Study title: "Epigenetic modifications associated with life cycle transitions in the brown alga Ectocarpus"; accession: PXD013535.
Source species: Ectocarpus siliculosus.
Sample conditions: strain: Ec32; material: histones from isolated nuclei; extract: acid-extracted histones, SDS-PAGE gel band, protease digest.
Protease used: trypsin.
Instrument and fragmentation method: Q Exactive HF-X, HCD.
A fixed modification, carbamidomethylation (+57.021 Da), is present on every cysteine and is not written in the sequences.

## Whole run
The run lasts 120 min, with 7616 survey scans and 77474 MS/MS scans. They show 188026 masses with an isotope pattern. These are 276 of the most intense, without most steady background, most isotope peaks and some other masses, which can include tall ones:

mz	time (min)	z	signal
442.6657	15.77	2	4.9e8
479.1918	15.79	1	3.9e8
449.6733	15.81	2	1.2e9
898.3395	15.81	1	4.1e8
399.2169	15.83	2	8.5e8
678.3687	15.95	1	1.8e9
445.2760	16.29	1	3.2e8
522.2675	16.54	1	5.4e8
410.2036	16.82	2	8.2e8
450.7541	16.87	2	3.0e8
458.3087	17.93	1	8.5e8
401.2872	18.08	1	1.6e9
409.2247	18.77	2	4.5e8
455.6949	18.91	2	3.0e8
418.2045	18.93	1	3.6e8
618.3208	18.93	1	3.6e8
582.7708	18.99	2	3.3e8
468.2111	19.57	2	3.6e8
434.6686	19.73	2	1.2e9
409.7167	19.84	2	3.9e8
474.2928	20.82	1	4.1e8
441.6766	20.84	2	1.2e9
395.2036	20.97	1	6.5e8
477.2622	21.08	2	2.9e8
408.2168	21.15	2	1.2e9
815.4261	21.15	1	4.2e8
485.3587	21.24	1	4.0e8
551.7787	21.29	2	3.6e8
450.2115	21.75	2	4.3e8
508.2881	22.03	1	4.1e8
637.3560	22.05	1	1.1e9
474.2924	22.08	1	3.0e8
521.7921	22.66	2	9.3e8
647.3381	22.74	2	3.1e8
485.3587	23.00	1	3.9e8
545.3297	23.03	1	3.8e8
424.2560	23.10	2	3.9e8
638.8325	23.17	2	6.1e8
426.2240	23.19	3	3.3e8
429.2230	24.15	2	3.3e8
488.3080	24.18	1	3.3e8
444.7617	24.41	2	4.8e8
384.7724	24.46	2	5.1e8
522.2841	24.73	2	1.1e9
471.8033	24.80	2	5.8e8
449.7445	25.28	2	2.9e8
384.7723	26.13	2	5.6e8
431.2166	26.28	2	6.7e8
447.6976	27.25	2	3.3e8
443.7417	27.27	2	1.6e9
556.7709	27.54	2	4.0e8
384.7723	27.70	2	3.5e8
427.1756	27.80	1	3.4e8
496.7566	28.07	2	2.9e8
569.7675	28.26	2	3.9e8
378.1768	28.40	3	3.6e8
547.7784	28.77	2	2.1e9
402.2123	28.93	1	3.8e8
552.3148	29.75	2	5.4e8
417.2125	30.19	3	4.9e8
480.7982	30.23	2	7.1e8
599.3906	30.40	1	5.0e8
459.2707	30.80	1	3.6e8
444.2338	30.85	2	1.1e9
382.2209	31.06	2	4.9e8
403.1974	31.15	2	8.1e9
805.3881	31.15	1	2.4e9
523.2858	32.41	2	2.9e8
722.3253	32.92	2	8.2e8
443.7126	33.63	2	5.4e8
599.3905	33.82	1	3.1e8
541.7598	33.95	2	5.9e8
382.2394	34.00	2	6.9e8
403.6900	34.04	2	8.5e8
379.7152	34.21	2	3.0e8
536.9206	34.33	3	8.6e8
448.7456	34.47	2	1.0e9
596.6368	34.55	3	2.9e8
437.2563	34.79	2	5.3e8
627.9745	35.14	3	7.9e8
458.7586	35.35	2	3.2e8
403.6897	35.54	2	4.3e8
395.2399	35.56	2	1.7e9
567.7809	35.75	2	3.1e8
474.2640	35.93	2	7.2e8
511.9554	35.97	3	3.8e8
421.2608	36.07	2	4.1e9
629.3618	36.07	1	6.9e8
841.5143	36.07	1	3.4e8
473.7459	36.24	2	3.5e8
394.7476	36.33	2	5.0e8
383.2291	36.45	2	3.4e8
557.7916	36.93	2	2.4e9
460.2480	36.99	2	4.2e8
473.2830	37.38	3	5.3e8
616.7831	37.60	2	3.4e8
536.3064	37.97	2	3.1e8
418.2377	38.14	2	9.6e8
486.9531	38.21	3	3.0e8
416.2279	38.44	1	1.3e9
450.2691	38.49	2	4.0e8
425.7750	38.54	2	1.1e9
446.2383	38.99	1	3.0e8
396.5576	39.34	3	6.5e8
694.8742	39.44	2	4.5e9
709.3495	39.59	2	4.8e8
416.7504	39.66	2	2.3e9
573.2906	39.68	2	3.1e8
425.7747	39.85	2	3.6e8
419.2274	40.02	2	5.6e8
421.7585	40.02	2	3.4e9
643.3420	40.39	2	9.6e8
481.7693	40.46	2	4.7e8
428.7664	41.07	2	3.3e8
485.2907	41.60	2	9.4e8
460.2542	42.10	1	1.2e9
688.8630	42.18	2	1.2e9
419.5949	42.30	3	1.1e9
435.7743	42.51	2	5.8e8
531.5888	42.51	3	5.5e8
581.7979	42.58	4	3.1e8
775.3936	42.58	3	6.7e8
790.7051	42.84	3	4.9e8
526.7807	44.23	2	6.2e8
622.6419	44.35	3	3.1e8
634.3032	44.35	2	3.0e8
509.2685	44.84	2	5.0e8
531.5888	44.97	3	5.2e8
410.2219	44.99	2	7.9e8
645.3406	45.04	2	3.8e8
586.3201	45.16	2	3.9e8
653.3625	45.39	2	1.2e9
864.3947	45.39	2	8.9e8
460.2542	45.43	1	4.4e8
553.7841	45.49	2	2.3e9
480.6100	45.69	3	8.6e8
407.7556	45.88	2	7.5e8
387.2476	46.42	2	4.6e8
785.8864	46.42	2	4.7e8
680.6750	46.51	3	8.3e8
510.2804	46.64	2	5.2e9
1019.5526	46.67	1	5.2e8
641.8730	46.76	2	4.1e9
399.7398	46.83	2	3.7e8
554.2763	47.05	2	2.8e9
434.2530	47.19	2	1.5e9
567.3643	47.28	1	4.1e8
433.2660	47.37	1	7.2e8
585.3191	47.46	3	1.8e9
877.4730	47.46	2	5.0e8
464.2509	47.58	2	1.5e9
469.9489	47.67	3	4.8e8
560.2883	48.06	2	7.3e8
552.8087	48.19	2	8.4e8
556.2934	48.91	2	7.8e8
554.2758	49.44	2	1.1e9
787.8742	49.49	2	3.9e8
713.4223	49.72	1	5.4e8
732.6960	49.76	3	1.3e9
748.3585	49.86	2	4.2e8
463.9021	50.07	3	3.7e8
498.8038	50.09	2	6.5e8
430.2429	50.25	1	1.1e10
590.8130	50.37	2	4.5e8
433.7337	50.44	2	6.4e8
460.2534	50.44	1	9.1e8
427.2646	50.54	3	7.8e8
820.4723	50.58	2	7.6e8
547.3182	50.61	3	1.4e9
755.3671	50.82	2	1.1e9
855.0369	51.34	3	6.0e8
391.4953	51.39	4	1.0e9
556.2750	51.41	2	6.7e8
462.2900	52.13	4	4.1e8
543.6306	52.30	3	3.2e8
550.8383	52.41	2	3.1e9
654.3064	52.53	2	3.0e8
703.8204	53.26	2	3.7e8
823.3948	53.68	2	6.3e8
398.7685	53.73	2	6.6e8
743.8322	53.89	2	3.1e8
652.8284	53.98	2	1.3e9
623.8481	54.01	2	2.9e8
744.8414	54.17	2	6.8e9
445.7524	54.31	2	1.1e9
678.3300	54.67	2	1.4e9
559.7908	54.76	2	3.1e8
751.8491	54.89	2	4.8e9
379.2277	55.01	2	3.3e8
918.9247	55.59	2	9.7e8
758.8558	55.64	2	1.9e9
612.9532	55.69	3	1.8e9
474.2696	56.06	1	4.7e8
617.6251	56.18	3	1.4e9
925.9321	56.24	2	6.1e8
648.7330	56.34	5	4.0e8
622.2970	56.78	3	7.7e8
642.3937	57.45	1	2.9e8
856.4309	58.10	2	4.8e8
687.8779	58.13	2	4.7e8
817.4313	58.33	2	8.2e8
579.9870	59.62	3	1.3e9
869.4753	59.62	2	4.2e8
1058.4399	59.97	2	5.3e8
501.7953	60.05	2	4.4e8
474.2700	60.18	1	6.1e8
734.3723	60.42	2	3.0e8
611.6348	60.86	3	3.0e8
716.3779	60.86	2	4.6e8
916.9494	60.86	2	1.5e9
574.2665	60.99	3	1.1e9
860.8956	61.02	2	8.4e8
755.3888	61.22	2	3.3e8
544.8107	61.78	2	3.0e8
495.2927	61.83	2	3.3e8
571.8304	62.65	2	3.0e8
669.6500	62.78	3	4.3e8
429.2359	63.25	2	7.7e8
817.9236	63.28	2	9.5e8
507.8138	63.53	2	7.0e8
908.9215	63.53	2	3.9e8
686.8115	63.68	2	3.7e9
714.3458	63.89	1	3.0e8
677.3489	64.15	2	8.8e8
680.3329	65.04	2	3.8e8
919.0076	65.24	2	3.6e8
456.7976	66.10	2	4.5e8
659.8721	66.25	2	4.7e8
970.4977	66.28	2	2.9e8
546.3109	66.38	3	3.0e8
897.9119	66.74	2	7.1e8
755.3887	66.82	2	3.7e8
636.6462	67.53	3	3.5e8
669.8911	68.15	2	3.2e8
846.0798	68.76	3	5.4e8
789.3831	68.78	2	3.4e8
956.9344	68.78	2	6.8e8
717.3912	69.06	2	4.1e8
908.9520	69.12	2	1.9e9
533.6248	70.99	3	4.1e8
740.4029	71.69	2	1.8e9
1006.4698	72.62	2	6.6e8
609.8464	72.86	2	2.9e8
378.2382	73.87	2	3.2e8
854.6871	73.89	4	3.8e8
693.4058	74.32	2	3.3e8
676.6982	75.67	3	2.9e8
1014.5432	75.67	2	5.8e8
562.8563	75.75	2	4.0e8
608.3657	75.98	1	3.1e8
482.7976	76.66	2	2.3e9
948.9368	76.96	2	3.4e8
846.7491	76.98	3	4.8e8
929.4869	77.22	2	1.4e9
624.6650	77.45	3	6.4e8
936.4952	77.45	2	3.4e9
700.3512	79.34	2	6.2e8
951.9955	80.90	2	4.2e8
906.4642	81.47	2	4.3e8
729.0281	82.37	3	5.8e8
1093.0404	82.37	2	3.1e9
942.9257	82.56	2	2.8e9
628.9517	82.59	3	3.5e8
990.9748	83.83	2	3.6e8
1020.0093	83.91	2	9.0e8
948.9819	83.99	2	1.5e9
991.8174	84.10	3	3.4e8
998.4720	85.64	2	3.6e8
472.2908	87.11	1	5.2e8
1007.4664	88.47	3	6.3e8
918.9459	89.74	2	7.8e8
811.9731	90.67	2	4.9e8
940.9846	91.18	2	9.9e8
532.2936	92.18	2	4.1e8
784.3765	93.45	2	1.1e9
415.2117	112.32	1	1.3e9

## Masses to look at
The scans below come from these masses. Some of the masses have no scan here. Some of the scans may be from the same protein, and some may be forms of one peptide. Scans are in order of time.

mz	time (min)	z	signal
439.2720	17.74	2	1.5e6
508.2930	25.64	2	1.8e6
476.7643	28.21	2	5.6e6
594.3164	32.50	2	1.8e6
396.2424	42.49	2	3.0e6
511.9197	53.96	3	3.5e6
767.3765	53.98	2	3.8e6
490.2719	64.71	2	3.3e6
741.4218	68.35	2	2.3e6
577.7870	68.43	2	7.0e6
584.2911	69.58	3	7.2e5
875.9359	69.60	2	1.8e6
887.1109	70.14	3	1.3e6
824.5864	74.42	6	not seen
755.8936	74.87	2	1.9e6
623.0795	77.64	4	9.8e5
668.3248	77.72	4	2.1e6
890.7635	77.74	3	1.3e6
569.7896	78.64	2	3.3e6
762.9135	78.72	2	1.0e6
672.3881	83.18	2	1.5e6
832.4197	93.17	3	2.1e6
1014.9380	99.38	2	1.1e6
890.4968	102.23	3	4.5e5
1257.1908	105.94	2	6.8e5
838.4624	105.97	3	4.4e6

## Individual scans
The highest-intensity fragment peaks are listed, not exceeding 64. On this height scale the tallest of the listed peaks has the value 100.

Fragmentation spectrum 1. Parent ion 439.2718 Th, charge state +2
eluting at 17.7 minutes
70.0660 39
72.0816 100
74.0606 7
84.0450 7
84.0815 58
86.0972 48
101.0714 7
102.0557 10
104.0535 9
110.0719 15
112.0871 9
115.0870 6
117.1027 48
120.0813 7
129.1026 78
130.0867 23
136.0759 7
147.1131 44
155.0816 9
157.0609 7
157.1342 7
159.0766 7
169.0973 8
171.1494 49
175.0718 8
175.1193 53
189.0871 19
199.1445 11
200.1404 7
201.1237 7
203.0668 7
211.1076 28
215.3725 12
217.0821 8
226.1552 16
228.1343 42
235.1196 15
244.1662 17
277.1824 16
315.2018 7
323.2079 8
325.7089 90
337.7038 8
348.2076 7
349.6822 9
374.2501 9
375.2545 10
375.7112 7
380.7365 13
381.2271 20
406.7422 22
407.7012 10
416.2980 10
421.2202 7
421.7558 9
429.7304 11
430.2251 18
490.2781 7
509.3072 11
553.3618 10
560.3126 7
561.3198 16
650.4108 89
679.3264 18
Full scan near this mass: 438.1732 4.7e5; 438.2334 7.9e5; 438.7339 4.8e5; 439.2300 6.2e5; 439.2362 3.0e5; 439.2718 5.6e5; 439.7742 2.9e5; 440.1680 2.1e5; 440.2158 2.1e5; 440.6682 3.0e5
Interpretation: VQPHLRK, about even
Ions assigned: {"70.0660": "imm. P", "72.0816": "imm. V", "84.0450": "imm. Q-NH3", "84.0815": "imm. K-NH3", "86.0972": "imm. L/I", "101.0714": "imm. Q", "110.0719": "imm. H", "112.0871": "imm. R-NH3", "129.1026": "y1-H2O", "130.0867": "y1-NH3", "147.1131": "y1", "200.1404": "a2", "211.1076": "b2-NH3", "228.1343": "b2", "235.1196": "int(PH)", "277.1824": "y4^2", "325.7089": "y5^2", "381.2271": "y6-NH3^2", "416.2980": "y3", "553.3618": "y4", "650.4108": "y5"}

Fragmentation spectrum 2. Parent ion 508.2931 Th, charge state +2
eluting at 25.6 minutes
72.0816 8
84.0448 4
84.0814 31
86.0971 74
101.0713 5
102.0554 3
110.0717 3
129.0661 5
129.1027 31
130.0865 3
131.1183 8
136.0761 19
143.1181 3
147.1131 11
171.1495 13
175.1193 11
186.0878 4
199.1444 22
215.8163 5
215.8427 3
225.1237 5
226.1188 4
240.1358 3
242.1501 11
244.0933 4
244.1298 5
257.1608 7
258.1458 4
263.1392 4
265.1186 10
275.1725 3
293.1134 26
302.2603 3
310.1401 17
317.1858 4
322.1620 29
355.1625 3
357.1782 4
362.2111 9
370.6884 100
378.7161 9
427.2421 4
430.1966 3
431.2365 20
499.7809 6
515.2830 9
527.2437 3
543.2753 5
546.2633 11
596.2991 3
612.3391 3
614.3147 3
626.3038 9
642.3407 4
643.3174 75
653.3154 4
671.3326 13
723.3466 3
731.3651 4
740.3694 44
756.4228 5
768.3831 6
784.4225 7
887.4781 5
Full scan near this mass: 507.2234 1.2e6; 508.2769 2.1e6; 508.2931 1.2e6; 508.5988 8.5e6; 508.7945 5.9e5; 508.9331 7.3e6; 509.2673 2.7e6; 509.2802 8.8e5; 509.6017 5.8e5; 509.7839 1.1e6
Interpretation: KDVDLAVQK, almost certain
Ions assigned: {"72.0816": "imm. V", "84.0448": "imm. Q-NH3", "84.0814": "imm. K-NH3", "86.0971": "imm. L/I", "101.0713": "imm. Q", "129.1027": "y1-H2O", "130.0865": "y1-NH3", "147.1131": "y1", "226.1188": "b2-H2O", "244.1298": "b2", "257.1608": "y2-H2O", "258.1458": "y2-NH3", "275.1725": "y2", "362.2111": "b7-H2O^2", "499.7809": "prec-NH3^2", "642.3407": "b6", "887.4781": "y8"}

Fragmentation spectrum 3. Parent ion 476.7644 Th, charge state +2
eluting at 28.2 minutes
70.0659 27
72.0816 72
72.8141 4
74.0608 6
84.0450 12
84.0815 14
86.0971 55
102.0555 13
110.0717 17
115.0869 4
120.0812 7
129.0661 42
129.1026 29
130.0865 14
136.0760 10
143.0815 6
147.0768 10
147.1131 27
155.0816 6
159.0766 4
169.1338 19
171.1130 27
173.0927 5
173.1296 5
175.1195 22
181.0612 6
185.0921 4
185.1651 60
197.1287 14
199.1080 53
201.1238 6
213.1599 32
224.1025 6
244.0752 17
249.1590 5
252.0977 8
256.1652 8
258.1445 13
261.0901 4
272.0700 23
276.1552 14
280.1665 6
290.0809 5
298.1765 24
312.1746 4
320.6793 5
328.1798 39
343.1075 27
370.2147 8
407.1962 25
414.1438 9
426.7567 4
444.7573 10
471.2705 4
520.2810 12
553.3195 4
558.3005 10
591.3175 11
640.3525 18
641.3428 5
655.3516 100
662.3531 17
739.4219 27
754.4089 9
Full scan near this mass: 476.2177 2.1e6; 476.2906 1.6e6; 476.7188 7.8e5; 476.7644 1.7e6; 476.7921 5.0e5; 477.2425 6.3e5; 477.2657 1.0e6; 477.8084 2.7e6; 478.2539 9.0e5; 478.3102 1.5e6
Interpretation: TPVPSAAGPR, almost certain
Ions assigned: {"70.0659": "imm. P", "72.0816": "imm. V", "74.0608": "a1", "171.1130": "a2", "175.1195": "y1", "199.1080": "b2", "280.1665": "b3-H2O", "298.1765": "b3", "328.1798": "y7^2", "471.2705": "y5", "558.3005": "y6", "655.3516": "y7"}
Looks chimeric with: ECAAIMEK/2 at m/z 476.22, with y1 147.1131, y2 276.1552, b2 290.0809, y3 407.1962, y4 520.2810, y5 591.3175, y6 662.3531

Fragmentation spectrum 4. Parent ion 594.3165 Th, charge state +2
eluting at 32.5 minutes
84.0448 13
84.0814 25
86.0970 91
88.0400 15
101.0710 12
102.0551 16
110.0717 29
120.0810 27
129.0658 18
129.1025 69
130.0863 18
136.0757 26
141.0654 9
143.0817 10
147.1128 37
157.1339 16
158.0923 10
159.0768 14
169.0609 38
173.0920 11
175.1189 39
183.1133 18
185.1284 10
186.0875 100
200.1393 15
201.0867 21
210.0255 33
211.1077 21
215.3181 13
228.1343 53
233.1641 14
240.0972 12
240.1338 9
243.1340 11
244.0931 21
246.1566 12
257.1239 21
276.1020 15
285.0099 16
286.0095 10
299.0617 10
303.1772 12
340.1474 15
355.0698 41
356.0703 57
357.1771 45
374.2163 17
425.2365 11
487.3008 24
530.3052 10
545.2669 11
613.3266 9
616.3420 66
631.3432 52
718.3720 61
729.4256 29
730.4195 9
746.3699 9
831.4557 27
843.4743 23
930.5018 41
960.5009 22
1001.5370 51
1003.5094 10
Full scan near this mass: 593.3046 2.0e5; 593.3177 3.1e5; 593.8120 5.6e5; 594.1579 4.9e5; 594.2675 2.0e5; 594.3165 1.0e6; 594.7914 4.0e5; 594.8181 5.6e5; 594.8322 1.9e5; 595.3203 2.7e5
Interpretation: QVEIDKADAAK, more likely than not
Ions assigned: {"84.0448": "imm. E-H2O", "84.0814": "imm. K-NH3", "86.0970": "imm. L/I", "88.0400": "imm. D", "101.0710": "a1", "102.0551": "imm. E", "129.1025": "y1-H2O", "130.0863": "y1-NH3", "147.1128": "y1", "200.1393": "a2", "211.1077": "b2-NH3", "228.1343": "b2", "340.1474": "b3-NH3", "357.1771": "b3", "718.3720": "y7", "831.4557": "y8", "960.5009": "y9"}

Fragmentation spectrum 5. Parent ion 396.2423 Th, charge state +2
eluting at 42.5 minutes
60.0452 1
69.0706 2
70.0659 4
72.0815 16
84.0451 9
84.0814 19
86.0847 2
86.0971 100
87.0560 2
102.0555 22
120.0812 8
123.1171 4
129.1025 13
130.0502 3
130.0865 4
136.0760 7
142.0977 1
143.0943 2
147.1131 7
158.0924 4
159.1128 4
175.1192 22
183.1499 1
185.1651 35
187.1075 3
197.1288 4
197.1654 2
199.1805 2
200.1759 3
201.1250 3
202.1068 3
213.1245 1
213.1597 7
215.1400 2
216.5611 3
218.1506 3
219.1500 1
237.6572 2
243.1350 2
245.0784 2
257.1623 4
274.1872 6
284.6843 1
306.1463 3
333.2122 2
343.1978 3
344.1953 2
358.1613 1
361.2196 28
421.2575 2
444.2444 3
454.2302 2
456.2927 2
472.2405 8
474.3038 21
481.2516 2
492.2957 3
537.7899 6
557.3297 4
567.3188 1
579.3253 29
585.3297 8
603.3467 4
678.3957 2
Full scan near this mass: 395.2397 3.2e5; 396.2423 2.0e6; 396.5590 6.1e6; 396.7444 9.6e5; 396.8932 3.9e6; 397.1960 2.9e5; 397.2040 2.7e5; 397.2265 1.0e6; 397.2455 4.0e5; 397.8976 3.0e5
Interpretation: LVSAFVR, almost certain
Ions assigned: {"60.0452": "imm. S", "72.0815": "imm. V", "86.0971": "imm. L/I", "120.0812": "imm. F", "158.0924": "y1-NH3", "159.1128": "int(VS-CO)", "175.1192": "y1", "185.1651": "a2", "187.1075": "int(VS)", "213.1597": "b2", "257.1623": "y2-NH3", "274.1872": "y2", "306.1463": "int(SAF)", "421.2575": "y3", "492.2957": "y4", "579.3253": "y5", "678.3957": "y6"}

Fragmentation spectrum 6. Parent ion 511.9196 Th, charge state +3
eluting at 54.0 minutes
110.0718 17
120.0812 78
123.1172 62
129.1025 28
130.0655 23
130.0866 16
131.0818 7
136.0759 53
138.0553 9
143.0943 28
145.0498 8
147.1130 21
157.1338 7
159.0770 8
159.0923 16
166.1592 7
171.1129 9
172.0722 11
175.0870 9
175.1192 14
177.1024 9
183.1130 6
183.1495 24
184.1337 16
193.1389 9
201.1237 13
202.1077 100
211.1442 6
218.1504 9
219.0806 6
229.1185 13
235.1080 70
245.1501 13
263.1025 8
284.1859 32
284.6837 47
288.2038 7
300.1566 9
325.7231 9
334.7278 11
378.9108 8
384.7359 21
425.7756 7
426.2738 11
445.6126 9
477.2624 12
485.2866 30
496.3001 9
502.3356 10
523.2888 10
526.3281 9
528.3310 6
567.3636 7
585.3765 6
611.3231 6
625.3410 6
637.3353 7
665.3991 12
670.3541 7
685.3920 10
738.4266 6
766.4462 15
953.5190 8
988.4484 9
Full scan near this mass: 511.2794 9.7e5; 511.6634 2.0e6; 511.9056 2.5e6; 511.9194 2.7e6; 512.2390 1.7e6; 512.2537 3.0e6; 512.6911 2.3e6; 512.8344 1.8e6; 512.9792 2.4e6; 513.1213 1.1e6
Interpretation: DFNGFGSAAQHALAK, highly likely
Ions assigned: {"110.0718": "imm. H", "120.0812": "imm. F", "129.1025": "y1-H2O", "130.0866": "y1-NH3", "147.1130": "y1", "201.1237": "y2-NH3", "218.1504": "y2", "235.1080": "a2", "263.1025": "b2", "477.2624": "y10^2", "738.4266": "y7", "953.5190": "y10"}

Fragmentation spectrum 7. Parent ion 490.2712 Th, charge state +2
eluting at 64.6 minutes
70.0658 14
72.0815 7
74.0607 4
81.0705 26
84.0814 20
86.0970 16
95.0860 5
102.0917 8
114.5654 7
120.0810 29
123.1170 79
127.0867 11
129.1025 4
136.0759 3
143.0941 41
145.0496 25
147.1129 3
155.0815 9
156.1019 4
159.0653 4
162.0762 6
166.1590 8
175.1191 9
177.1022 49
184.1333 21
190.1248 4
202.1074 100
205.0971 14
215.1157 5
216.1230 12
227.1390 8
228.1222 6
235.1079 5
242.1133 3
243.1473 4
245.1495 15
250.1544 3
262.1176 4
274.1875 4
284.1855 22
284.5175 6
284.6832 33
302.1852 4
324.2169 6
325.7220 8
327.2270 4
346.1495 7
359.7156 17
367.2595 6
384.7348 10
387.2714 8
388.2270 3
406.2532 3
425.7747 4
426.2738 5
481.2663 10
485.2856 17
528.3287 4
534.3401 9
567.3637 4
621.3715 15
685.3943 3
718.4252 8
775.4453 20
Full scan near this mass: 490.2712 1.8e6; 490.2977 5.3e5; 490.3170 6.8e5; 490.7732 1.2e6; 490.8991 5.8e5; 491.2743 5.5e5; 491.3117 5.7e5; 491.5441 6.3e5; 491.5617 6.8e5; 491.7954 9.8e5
Interpretation: GFGPSFLVR, almost certain
Ions assigned: {"70.0658": "imm. P", "72.0815": "imm. V", "86.0970": "imm. L/I", "120.0810": "imm. F", "175.1191": "y1", "177.1022": "a2", "205.0971": "b2", "242.1133": "int(GPS)", "262.1176": "b3", "274.1875": "y2", "302.1852": "y5-H2O^2", "359.7156": "y6^2", "387.2714": "y3", "388.2270": "y7^2", "481.2663": "prec-H2O^2", "534.3401": "y4", "621.3715": "y5", "718.4252": "y6", "775.4453": "y7"}

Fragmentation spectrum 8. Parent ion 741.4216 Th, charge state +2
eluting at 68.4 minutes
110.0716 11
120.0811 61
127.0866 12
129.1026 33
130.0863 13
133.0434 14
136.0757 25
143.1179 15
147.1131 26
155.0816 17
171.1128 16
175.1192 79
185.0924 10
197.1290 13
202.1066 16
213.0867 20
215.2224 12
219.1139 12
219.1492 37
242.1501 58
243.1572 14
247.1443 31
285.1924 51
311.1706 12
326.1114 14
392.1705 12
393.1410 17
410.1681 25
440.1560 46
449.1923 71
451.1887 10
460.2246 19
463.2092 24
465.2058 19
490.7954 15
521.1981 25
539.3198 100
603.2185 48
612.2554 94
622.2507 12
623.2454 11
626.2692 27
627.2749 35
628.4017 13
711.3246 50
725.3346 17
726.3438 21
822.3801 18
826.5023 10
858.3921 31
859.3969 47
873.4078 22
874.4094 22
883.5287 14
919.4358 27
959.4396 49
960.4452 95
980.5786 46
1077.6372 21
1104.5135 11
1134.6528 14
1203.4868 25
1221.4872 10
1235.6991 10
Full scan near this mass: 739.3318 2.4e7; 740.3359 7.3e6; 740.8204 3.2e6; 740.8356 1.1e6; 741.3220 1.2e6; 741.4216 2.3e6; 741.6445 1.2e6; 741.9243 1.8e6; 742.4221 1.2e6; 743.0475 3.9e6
Interpretation: VFTGPPGPTPASLLK, almost certain
Ions assigned: {"120.0811": "imm. F", "129.1026": "y1-H2O", "130.0863": "y1-NH3", "147.1131": "y1", "219.1492": "a2", "247.1443": "b2", "490.7954": "y10^2", "539.3198": "y11^2", "628.4017": "y6", "826.5023": "y8", "883.5287": "y9", "980.5786": "y10", "1077.6372": "y11", "1134.6528": "y12", "1235.6991": "y13"}

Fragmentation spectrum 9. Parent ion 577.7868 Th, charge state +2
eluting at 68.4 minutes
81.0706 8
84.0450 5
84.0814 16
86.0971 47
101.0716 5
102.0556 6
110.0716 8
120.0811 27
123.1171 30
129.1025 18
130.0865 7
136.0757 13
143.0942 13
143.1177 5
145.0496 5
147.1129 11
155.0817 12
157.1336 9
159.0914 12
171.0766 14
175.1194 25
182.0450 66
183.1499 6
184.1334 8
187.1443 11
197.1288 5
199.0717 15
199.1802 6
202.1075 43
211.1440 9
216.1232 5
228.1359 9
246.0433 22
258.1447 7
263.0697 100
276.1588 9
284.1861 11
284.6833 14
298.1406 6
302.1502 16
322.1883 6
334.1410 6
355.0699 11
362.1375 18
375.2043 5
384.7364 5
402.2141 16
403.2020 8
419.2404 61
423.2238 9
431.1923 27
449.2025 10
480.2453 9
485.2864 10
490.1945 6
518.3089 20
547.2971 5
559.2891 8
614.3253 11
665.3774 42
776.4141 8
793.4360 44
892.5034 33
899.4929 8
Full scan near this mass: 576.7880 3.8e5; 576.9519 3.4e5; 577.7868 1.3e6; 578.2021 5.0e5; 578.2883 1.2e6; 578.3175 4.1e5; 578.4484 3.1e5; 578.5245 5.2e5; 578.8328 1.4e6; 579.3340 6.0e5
Interpretation: DM[+15.9949]VQFVPFR, almost certain
Ions assigned: {"84.0450": "imm. Q-NH3", "101.0716": "imm. Q", "120.0811": "imm. F", "175.1194": "y1", "199.0717": "b2-CH4SO", "263.0697": "b2", "298.1406": "b3-CH4SO", "322.1883": "y2", "334.1410": "a3", "362.1375": "b3", "375.2043": "int(VQF)", "402.2141": "y3-NH3", "419.2404": "y3", "490.1945": "b4", "518.3089": "y4", "665.3774": "y5", "776.4141": "y6-NH3", "793.4360": "y6", "892.5034": "y7"}

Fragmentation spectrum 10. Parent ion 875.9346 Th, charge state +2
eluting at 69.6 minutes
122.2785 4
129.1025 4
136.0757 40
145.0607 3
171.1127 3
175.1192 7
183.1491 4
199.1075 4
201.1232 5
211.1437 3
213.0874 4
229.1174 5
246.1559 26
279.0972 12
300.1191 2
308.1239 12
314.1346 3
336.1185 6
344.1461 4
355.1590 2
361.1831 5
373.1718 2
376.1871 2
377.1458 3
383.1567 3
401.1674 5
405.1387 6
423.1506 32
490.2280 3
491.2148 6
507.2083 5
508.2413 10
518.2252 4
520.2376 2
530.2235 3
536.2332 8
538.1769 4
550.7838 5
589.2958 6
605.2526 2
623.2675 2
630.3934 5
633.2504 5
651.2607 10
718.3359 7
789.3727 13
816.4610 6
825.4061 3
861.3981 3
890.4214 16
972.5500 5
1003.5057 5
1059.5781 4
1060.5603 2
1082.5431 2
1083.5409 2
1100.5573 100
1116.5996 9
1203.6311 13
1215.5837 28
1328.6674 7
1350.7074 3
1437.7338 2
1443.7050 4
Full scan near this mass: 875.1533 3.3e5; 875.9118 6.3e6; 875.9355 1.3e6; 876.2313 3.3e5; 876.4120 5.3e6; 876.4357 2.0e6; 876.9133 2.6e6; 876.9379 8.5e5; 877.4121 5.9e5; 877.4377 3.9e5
Interpretation: TPDSFSGSGVADAVATLR, highly likely
Ions assigned: {"171.1127": "a2", "175.1192": "y1", "199.1075": "b2", "314.1346": "b3", "373.1718": "a4", "383.1567": "b4-H2O", "401.1674": "b4", "530.2235": "b5-H2O", "630.3934": "y6", "816.4610": "y8", "825.4061": "y17^2", "972.5500": "y10", "1059.5781": "y11", "1116.5996": "y12", "1203.6311": "y13", "1350.7074": "y14", "1437.7338": "y15"}
Looks chimeric with: SGYDLDPLTAEEVDAR/2 at m/z 875.91, with b2 145.0607, y2 246.1559, b3 308.1239, y3 361.1831, b4 423.1506, b5 536.2332, y5 589.2958, b6 651.2607, y6 718.3359, y7 789.3727, b8 861.3981, y8 890.4214, y9 1003.5057, y10 1100.5573, y11 1215.5837, y12 1328.6674, y13 1443.7050

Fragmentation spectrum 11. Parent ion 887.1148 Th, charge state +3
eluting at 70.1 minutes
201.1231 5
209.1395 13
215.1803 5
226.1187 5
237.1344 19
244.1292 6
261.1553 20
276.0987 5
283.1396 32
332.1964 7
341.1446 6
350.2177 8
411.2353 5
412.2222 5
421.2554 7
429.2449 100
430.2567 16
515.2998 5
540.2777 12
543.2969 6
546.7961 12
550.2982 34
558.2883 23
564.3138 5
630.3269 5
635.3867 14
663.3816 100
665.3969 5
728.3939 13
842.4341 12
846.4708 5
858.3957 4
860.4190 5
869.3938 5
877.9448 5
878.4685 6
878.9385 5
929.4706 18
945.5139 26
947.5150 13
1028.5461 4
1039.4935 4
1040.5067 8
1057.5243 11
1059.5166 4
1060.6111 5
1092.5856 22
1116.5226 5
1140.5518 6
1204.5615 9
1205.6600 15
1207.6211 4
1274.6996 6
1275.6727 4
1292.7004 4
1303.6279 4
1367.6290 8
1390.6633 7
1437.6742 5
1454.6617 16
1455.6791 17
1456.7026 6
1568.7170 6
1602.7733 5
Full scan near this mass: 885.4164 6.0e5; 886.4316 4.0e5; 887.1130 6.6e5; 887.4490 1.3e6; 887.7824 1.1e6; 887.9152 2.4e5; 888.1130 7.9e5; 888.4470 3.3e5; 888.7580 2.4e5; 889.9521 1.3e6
Interpretation: HVLAEIPGQFISYM[+15.9949]QSNGIEPANK, almost certain
Ions assigned: {"201.1231": "int(IS)", "209.1395": "a2", "237.1344": "b2", "244.1292": "y2-NH3", "261.1553": "y2", "276.0987": "int(M[+15.9949]Q)", "283.1396": "int(PGQ)", "332.1964": "y3", "350.2177": "b3", "411.2353": "y4-H2O", "412.2222": "y4-NH3", "421.2554": "b4", "429.2449": "y4", "540.2777": "y5-H2O", "546.7961": "b10^2", "550.2982": "b5", "558.2883": "y5", "630.3269": "int(PGQFIS)", "635.3867": "a6", "663.3816": "b6", "728.3939": "y7", "842.4341": "y8", "929.4706": "y9", "945.5139": "b9", "1040.5067": "y10-NH3", "1057.5243": "y10", "1092.5856": "b10", "1204.5615": "y11", "1205.6600": "b11", "1274.6996": "b12-H2O", "1275.6727": "b12-NH3", "1292.7004": "b12", "1303.6279": "y12-CH4SO", "1367.6290": "y12", "1390.6633": "y13-CH4SO", "1454.6617": "y13"}

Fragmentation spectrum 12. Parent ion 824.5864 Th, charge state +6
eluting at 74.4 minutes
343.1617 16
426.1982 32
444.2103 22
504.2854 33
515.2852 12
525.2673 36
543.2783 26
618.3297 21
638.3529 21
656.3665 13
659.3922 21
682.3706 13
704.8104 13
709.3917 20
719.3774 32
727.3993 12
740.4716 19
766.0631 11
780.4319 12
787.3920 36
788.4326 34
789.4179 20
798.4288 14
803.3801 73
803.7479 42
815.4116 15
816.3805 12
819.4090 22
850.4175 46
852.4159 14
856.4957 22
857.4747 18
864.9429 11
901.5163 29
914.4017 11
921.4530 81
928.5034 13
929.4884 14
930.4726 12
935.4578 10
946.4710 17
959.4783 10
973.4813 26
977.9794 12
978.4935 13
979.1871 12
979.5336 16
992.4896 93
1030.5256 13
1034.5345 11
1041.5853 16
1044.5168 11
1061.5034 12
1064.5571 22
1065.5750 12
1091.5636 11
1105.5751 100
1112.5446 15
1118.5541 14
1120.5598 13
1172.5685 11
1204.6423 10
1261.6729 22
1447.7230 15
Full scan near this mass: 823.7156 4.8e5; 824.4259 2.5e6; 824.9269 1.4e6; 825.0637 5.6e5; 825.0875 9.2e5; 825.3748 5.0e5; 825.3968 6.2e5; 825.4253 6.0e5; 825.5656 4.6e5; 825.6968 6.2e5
Interpretation: unknown
Some peaks fit a peptide that may have been co-isolated: TVDAGVLAAMTNPM[+15.9949]LK/2 at m/z 824.43, with b5 444.2103, y4 504.2854, b6 543.2783, y5 618.3297, y6 719.3774, b8 727.3993, y7 850.4175, y8 921.4530, y9 992.4896, b11 1030.5256, y10 1105.5751, y11 1204.6423, y12 1261.6729, y14 1447.7230

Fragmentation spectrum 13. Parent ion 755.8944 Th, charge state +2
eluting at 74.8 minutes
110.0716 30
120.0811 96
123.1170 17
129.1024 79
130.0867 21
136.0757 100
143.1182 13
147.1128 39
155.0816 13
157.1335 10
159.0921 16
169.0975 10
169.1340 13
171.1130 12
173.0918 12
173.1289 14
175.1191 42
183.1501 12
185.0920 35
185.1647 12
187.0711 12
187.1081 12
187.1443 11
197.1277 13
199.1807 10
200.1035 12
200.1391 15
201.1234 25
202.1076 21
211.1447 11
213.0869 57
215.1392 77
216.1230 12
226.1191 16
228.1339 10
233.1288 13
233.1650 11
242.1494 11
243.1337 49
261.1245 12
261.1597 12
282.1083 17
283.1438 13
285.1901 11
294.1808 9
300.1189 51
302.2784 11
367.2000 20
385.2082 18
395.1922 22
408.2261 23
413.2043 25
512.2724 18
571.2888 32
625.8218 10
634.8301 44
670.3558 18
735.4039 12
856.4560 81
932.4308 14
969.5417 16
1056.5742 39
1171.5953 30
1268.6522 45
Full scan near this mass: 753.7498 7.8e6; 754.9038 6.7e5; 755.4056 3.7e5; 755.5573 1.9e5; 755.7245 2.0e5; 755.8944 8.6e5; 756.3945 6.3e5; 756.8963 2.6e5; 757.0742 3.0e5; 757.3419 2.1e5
Interpretation: IEPDSIVSVYGGFK, almost certain
Ions assigned: {"120.0811": "imm. F", "129.1024": "y1-H2O", "130.0867": "y1-NH3", "136.0757": "imm. Y", "147.1128": "y1", "169.0975": "int(VS-H2O)", "173.1289": "int(SI-CO)", "185.0920": "int(PD-CO)", "187.1081": "int(VS)", "201.1234": "int(SI)", "213.0869": "int(PD)", "215.1392": "a2", "243.1337": "b2", "282.1083": "int(PDS-H2O)", "294.1808": "y2", "300.1189": "int(PDS)", "408.2261": "y4", "413.2043": "int(PDSI)", "512.2724": "int(PDSIV)", "571.2888": "y5", "625.8218": "y12-H2O^2", "634.8301": "y12^2", "670.3558": "y6", "856.4560": "y8", "969.5417": "y9", "1056.5742": "y10", "1171.5953": "y11", "1268.6522": "y12"}

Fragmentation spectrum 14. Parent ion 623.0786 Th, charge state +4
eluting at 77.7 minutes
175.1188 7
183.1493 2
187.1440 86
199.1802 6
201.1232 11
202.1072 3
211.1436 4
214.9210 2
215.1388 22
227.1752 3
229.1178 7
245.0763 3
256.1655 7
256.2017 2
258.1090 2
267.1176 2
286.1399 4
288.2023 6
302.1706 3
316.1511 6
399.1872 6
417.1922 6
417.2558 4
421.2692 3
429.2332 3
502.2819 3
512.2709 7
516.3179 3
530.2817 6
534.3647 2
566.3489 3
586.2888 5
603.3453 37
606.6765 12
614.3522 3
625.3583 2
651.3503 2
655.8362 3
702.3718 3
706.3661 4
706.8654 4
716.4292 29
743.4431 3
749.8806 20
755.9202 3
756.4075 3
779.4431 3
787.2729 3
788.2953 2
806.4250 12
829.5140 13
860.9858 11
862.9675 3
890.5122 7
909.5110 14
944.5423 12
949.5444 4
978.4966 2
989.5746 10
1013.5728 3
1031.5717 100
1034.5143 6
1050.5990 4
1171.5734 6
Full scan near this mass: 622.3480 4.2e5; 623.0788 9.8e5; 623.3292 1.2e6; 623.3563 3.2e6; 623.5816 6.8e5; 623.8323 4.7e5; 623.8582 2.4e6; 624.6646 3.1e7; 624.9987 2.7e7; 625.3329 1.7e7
Interpretation: VEGAEDAPPILLIHGFGASVGHFR, highly likely
Ions assigned: {"175.1188": "y1", "201.1232": "a2", "229.1178": "b2", "286.1399": "b3", "586.2888": "y11^2", "606.6765": "y17^3", "702.3718": "y6", "755.9202": "y14^2", "860.9858": "y16^2", "909.5110": "y17^2", "1034.5143": "y10", "1171.5734": "y11"}
Looks chimeric with: TISDLISVELR/2 at m/z 623.36, with b2 215.1388, y2 288.2023, b3 302.1706, b5 530.2817, y5 603.3453, y6 716.4292, y7 829.5140, y8 944.5423, y9 1031.5717

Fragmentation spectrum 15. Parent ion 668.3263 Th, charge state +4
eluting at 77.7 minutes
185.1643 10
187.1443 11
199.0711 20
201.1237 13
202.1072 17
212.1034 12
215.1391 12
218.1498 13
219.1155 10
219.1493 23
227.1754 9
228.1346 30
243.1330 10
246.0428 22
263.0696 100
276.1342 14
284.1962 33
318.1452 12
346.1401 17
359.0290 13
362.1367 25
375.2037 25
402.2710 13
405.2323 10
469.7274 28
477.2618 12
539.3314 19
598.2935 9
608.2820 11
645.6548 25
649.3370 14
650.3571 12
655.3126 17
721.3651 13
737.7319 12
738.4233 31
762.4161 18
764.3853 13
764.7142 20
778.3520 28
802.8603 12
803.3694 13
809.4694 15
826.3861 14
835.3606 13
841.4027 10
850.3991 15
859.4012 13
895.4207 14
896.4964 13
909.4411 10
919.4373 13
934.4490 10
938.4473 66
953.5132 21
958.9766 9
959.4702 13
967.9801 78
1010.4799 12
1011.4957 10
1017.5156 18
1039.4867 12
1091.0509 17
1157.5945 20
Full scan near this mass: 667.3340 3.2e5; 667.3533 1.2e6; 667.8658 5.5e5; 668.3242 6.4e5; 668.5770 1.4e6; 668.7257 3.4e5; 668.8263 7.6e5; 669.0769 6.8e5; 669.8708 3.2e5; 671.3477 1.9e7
Relative to scan 6, the neutral mass is about 1136.54 Da heavier. The peaks in common include that scan's y2, y7, y10 and y10^2.
Interpretation: DM[+15.9949]VQFVPFRDFN[+0.9840]GFGSAAQHALAK, highly likely
Ions assigned: {"199.0711": "b2-CH4SO", "201.1237": "y2-NH3", "218.1498": "y2", "228.1346": "int(VQ)", "263.0696": "b2", "276.1342": "int(QF)", "362.1367": "b3", "375.2037": "int(VQF)", "402.2710": "y4", "405.2323": "y8^2", "477.2618": "y10^2", "539.3314": "y5", "645.6548": "y18^3", "650.3571": "y6-NH3", "738.4233": "y7", "778.3520": "int(PFRDFN[+0.9840])", "809.4694": "y8", "859.4012": "b14^2", "896.4964": "y9", "919.4373": "y17^2", "953.5132": "y10", "958.9766": "y18-H2O^2", "959.4702": "y18-NH3^2", "967.9801": "y18^2", "1017.5156": "y19^2", "1091.0509": "y20^2", "1157.5945": "y12"}

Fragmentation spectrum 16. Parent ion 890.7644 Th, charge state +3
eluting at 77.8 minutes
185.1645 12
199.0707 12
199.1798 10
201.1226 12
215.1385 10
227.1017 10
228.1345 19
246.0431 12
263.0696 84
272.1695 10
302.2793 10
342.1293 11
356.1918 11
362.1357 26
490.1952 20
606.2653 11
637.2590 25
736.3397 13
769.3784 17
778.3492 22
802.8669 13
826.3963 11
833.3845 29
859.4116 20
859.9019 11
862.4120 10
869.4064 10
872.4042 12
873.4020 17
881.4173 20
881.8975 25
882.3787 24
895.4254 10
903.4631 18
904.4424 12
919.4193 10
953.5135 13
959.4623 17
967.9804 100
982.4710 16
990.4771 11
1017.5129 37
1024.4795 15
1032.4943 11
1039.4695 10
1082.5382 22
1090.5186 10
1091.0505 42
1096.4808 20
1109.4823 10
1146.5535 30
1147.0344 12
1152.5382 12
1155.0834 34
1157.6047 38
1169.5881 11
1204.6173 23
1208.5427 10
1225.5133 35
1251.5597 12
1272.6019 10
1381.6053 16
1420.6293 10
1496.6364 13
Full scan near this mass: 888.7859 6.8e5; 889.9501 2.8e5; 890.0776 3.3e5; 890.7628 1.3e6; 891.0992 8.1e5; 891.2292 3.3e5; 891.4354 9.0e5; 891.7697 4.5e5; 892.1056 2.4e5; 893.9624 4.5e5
The same neutral mass as scan 15, in a different charge state and at about the same time. Shared peaks include that scan's b2, b3, y10, y12, y18^2, y19^2 and y20^2.
Interpretation: DM[+15.9949]VQFVPFRDFN[+0.9840]GFGSAAQHALAK, highly likely
Ions assigned: {"199.0707": "b2-CH4SO", "201.1226": "y2-NH3", "228.1345": "int(VQ)", "263.0696": "b2", "362.1357": "b3", "490.1952": "b4", "637.2590": "b5", "736.3397": "b6", "778.3492": "int(PFRDFN[+0.9840])", "833.3845": "b7", "953.5135": "y10", "959.4623": "y18-NH3^2", "967.9804": "y18^2", "1017.5129": "y19^2", "1082.5382": "y20-NH3^2", "1091.0505": "y20^2", "1146.5535": "y21-NH3^2", "1155.0834": "y21^2", "1157.6047": "y12", "1204.6173": "y22^2", "1251.5597": "b10", "1381.6053": "b11-NH3", "1496.6364": "b12-NH3"}

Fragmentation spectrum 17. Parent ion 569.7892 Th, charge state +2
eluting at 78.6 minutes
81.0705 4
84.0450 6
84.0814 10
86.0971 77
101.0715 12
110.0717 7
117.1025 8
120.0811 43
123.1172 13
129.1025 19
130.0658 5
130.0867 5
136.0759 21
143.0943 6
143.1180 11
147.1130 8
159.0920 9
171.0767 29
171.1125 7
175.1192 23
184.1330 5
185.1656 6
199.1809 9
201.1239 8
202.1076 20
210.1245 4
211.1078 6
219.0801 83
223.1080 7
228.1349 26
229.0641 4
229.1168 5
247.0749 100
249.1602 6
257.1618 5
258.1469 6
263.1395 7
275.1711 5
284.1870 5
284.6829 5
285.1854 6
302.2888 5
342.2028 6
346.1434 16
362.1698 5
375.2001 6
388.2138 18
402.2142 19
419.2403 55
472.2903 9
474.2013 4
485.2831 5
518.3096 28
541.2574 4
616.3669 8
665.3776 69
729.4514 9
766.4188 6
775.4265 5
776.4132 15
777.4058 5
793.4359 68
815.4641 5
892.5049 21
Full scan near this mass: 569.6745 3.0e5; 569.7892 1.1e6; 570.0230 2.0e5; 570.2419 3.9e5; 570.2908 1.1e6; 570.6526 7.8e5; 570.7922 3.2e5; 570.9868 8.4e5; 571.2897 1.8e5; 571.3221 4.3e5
Against scan 9, this peptide measures about 16.00 Da lighter. Recurring here: that scan's y1, y3, y4, y5, y6 and y7. Shifted by that mass: scan 9's b2 to 247.0749, b3 to 346.1434, b4 to 474.2013.
Interpretation: DMVQFVPFR, almost certain
Ions assigned: {"84.0450": "imm. Q-NH3", "101.0715": "imm. Q", "120.0811": "imm. F", "175.1192": "y1", "219.0801": "a2", "228.1349": "int(VQ)", "229.0641": "b2-H2O", "247.0749": "b2", "346.1434": "b3", "375.2001": "int(VQF)", "402.2142": "y3-NH3", "419.2403": "y3", "474.2013": "b4", "518.3096": "y4", "665.3776": "y5", "776.4132": "y6-NH3", "793.4359": "y6", "892.5049": "y7"}

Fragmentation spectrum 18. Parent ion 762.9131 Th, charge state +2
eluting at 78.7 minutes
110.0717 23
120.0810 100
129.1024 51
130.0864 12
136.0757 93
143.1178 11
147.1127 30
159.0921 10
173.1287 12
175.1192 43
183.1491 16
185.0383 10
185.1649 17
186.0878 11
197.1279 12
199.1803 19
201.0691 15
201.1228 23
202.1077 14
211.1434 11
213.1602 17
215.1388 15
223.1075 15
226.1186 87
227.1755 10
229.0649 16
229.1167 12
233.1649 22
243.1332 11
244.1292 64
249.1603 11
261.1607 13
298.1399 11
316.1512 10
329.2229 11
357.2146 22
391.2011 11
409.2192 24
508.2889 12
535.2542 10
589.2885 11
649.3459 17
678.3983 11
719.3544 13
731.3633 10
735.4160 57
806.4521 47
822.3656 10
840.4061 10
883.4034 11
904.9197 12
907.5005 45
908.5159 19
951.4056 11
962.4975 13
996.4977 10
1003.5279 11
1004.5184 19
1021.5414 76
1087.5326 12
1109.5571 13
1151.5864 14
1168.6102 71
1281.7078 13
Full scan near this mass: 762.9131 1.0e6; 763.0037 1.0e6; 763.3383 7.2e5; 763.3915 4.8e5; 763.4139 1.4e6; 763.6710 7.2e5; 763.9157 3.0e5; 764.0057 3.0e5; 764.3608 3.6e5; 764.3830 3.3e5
Interpretation: GSVLFNTAGGLVSFR, almost certain
Ions assigned: {"120.0810": "imm. F", "175.1192": "y1", "185.1649": "int(VL-CO)", "186.0878": "int(AGG)", "213.1602": "int(VL)", "226.1186": "b3-H2O", "233.1649": "int(LF-CO)", "244.1292": "b3", "261.1607": "int(LF)", "357.2146": "b4", "409.2192": "y3", "508.2889": "y4", "678.3983": "y6", "735.4160": "y7", "806.4521": "y8", "907.5005": "y9", "1003.5279": "y10-H2O", "1004.5184": "y10-NH3", "1021.5414": "y10", "1151.5864": "y11-NH3", "1168.6102": "y11", "1281.7078": "y12"}

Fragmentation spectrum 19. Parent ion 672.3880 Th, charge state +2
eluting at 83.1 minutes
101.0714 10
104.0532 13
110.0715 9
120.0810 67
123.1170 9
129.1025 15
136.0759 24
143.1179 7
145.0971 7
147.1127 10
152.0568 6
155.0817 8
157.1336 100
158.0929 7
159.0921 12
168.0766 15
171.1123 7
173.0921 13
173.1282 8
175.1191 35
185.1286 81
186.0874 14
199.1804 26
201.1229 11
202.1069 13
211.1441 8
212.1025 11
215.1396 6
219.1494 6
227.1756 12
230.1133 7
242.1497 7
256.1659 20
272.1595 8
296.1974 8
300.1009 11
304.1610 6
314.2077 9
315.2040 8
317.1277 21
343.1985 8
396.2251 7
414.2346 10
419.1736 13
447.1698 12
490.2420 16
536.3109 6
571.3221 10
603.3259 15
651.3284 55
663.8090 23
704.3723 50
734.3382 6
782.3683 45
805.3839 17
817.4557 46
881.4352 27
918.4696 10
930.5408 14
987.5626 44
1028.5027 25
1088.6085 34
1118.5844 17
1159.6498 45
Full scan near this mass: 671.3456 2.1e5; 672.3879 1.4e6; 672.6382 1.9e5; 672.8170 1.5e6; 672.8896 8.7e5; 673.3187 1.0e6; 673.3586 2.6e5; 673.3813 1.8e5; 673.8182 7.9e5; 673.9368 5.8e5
Interpretation: AIATGLITLWER, almost certain
Ions assigned: {"143.1179": "int(GL-CO)", "145.0971": "int(AT-CO)", "155.0817": "int(AT-H2O)", "157.1336": "a2", "158.0929": "y1-NH3", "159.0921": "imm. W", "171.1123": "int(GL)", "173.0921": "int(AT)", "175.1191": "y1", "185.1286": "b2", "199.1804": "int(LI-CO)", "212.1025": "int(ATG-H2O)", "215.1396": "int(IT)", "227.1756": "int(LI)", "230.1133": "int(ATG)", "256.1659": "b3", "272.1595": "int(TGL)", "304.1610": "y2", "343.1985": "int(IATG)", "396.2251": "b5-H2O", "414.2346": "b5", "490.2420": "y3", "571.3221": "y10-H2O^2", "603.3259": "y4", "704.3723": "y5", "817.4557": "y6", "930.5408": "y7", "987.5626": "y8", "1088.6085": "y9", "1159.6498": "y10"}
Looks chimeric with: QGMFVMPFMTR/2 at m/z 672.82, with b2 186.0874, b3 317.1277, y5 651.3284, y6 782.3683, y7 881.4352, y8 1028.5027

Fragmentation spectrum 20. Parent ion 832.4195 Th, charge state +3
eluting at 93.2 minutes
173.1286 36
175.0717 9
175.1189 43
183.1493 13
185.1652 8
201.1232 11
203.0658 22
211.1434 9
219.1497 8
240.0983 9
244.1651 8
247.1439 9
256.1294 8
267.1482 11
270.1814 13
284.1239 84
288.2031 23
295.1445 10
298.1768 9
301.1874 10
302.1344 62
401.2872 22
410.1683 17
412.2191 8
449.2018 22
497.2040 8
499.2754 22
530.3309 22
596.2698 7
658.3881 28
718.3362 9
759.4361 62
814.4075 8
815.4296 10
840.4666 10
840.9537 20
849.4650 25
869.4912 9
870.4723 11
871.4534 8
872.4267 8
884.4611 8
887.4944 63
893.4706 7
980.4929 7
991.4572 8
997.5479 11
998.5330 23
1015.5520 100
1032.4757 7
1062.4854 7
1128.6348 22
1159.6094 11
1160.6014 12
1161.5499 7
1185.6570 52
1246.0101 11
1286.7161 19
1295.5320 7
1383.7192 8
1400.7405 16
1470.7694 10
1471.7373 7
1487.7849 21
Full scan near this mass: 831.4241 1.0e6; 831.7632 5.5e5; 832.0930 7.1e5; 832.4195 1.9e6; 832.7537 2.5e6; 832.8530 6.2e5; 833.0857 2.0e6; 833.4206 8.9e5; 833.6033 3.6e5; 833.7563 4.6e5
Interpretation: DSVFFDSPLSNTGIQQTQELIR, almost certain
Ions assigned: {"173.1286": "int(LS-CO)", "175.0717": "a2", "175.1189": "y1", "183.1493": "int(PL-CO)", "201.1232": "int(LS)", "203.0658": "b2", "211.1434": "int(PL)", "219.1497": "int(VF-CO)", "247.1439": "int(VF)", "267.1482": "int(FF-CO)", "284.1239": "b3-H2O", "288.2031": "y2", "295.1445": "int(FF)", "298.1768": "int(SPL)", "302.1344": "b3", "401.2872": "y3", "410.1683": "int(FFD)", "412.2191": "int(PLSN)", "449.2018": "b4", "497.2040": "int(FFDS)", "499.2754": "y8-H2O^2", "530.3309": "y4", "596.2698": "b5", "658.3881": "y5", "759.4361": "y6", "840.9537": "y15-NH3^2", "849.4650": "y15^2", "869.4912": "y7-H2O", "870.4723": "y7-NH3", "884.4611": "y16-NH3^2", "887.4944": "y7", "997.5479": "y8-H2O", "998.5330": "y8-NH3", "1015.5520": "y8", "1128.6348": "y9", "1185.6570": "y10", "1286.7161": "y11", "1383.7192": "y12-NH3", "1400.7405": "y12", "1487.7849": "y13"}

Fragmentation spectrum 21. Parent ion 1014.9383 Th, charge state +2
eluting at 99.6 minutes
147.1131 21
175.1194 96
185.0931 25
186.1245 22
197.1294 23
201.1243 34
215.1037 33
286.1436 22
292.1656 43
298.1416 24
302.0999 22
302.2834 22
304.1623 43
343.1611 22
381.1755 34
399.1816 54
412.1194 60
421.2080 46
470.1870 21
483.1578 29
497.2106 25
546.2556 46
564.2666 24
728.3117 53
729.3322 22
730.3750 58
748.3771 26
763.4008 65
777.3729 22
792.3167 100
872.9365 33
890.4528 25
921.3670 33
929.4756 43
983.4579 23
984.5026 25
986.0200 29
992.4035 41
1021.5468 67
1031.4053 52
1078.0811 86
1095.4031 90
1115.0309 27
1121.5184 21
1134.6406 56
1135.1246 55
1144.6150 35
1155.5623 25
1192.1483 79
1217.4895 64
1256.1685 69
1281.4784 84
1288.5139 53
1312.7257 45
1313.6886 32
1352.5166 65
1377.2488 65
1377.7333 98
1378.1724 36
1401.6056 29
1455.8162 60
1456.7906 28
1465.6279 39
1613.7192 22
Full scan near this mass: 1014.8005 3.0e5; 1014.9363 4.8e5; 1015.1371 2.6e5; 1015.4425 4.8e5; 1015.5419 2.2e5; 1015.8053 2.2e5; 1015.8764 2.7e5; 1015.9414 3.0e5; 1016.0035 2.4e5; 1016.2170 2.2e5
Interpretation: no peptide assigned

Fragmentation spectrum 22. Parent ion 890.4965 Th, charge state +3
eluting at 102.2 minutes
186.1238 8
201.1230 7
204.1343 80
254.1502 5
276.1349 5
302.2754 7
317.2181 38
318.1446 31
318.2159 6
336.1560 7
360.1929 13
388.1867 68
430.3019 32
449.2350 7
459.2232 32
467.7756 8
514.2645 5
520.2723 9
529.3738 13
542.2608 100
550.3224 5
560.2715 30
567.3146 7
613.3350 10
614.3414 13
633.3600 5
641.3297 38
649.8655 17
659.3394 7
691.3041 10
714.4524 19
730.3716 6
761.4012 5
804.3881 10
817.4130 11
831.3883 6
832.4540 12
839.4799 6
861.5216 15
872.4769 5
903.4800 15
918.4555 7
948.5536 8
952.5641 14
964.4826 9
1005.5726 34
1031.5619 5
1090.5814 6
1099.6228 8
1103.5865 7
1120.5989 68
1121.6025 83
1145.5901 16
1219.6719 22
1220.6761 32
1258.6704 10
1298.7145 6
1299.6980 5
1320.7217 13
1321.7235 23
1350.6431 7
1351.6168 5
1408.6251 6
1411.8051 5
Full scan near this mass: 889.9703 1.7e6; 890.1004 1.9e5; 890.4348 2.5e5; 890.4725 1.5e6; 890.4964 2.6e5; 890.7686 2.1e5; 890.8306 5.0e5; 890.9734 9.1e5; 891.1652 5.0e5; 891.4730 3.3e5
Interpretation: RVQLSGPTLFQAIINQAAQIANSTK, almost certain
Ions assigned: {"449.2350": "y4", "467.7756": "b9-H2O^2", "520.2723": "y5", "550.3224": "b10^2", "567.3146": "b5-NH3", "614.3414": "b11^2", "633.3600": "y6", "649.8655": "b12^2", "761.4012": "y7", "832.4540": "y8", "839.4799": "b8", "903.4800": "y9", "952.5641": "b9", "1031.5619": "y10", "1099.6228": "b10", "1145.5901": "y11", "1258.6704": "y12", "1298.7145": "b12", "1411.8051": "b13"}

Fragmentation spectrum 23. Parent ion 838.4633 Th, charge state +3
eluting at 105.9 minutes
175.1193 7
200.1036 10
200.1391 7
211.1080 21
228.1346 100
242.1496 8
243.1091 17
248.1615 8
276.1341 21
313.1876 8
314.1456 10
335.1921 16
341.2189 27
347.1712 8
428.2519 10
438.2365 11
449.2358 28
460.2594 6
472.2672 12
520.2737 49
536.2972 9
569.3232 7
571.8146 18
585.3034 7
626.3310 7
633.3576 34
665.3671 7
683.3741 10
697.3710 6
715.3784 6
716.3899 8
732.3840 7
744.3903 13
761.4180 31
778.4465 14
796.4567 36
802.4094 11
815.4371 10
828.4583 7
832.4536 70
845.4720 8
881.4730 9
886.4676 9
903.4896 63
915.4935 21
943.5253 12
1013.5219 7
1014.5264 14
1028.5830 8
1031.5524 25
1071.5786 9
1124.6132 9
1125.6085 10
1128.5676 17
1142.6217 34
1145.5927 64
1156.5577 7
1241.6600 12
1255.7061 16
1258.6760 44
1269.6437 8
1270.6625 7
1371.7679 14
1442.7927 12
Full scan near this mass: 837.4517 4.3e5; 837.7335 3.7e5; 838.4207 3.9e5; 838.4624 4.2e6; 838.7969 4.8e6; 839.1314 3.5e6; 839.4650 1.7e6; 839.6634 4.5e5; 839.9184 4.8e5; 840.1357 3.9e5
Relative to scan 22, the neutral mass is about 156.10 Da lighter. Recurring here: that scan's y5, y6, y7, y8, y9, y10, y11 and y12. Shifted by that mass: that scan's b8 to 683.3741 (b7 here), b9 to 796.4567 (b8 here), b10 to 943.5253 (b9 here), b12 to 1142.6217 (b11 here), b13 to 1255.7061 (b12 here).
Interpretation: VQLSGPTLFQAIINQAAQIANSTK, almost certain
Ions assigned: {"200.1036": "int(QA)", "200.1391": "a2", "211.1080": "b2-NH3", "228.1346": "b2", "242.1496": "int(QL)", "243.1091": "int(NQ)", "248.1615": "y2", "276.1341": "int(FQ)", "313.1876": "int(QAI)", "314.1456": "int(NQA)", "335.1921": "y3", "341.2189": "b3", "347.1712": "int(FQA)", "428.2519": "b4", "449.2358": "y4", "460.2594": "int(LFQA)", "520.2737": "y5", "633.3576": "y6", "665.3671": "b7-H2O", "683.3741": "b7", "744.3903": "y7-NH3", "761.4180": "y7", "778.4465": "b8-H2O", "796.4567": "b8", "832.4536": "y8", "886.4676": "y9-NH3", "903.4896": "y9", "943.5253": "b9", "1014.5264": "y10-NH3", "1031.5524": "y10", "1071.5786": "b10", "1124.6132": "b11-H2O", "1125.6085": "b11-H2O iso1", "1128.5676": "y11-NH3", "1142.6217": "b11", "1145.5927": "y11", "1241.6600": "y12-NH3", "1255.7061": "b12", "1258.6760": "y12", "1371.7679": "y13", "1442.7927": "y14"}

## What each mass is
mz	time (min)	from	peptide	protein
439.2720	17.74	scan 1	VQPHLRK (only a guess)	DYHC4, if the peptide is right
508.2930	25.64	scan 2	KDVDLAVQK	Vta1 C-terminal domain-containing protein (D8LGK2)
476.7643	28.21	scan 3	TPVPSAAGPR	Vta1 C-terminal domain-containing protein (D8LGK2)
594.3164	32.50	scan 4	QVEIDKADAAK (uncertain)	DYHC4, if the peptide is right
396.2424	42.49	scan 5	LVSAFVR	Uncharacterized protein (D7FM29)
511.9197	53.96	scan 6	DFNGFGSAAQHALAK	Similar to copine VIII isoform 2 (D7FKI8)
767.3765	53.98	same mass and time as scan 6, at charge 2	DFNGFGSAAQHALAK	Similar to copine VIII isoform 2 (D7FKI8)
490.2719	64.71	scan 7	GFGPSFLVR	Uncharacterized protein (D7FM29)
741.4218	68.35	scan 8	VFTGPPGPTPASLLK	AB hydrolase-1 domain-containing protein (D7G2G0)
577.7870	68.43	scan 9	DM[+15.9949]VQFVPFR	Similar to copine VIII isoform 2 (D7FKI8)
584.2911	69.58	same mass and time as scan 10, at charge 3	TPDSFSGSGVADAVATLR	Uncharacterized protein (D7FM29)
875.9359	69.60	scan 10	TPDSFSGSGVADAVATLR	Uncharacterized protein (D7FM29)
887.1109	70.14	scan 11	HVLAEIPGQFISYM[+15.9949]QSNGIEPANK	Similar to copine VIII isoform 2 (D7FKI8)
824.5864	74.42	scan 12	unknown	-
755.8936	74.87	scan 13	IEPDSIVSVYGGFK	Uncharacterized protein (D7FM29)
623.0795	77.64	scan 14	VEGAEDAPPILLIHGFGASVGHFR	AB hydrolase-1 domain-containing protein (D7G2G0)
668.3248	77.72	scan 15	DM[+15.9949]VQFVPFRDFN[+0.9840]GFGSAAQHALAK	Similar to copine VIII isoform 2 (D7FKI8)
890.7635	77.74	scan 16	DM[+15.9949]VQFVPFRDFN[+0.9840]GFGSAAQHALAK	Similar to copine VIII isoform 2 (D7FKI8)
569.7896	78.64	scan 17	DMVQFVPFR	Similar to copine VIII isoform 2 (D7FKI8)
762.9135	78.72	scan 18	GSVLFNTAGGLVSFR	AB hydrolase-1 domain-containing protein (D7G2G0)
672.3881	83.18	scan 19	AIATGLITLWER	Uncharacterized protein (D7FM29)
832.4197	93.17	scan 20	DSVFFDSPLSNTGIQQTQELIR	Uncharacterized protein (D7FM29)
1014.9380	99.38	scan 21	unknown	-
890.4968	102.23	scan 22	RVQLSGPTLFQAIINQAAQIANSTK	Similar to copine VIII isoform 2 (D7FKI8)
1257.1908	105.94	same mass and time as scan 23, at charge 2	VQLSGPTLFQAIINQAAQIANSTK	Similar to copine VIII isoform 2 (D7FKI8)
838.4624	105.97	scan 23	VQLSGPTLFQAIINQAAQIANSTK	Similar to copine VIII isoform 2 (D7FKI8)

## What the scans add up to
- Scans 2 and 3: 2 peptides of Vta1 C-terminal domain-containing protein (Esi_0168_0065, D8LGK2). These scans cover residues 86-95 and 126-134 of its 143 residues.
- Scans 5, 7, 10, 13, 19 and 20: 6 peptides of Uncharacterized protein (Esi_0163_0035, D7FM29). These scans cover residues 250-265, 274-295, 300-317, 337-348 and 482-495 of its 495 residues.
- Scans 6, 9, 11, 15, 16, 17, 22 and 23: 6 peptides of Similar to copine VIII isoform 2 (Esi_0144_0057, D7FKI8). These scans cover residues 382-406 and 481-528 of its 573 residues.
- Scans 8, 14 and 18: 3 peptides of AB hydrolase-1 domain-containing protein (Esi_0474_0013, D7G2G0). These scans cover residues 104-127, 210-224 and 272-286 of its 355 residues.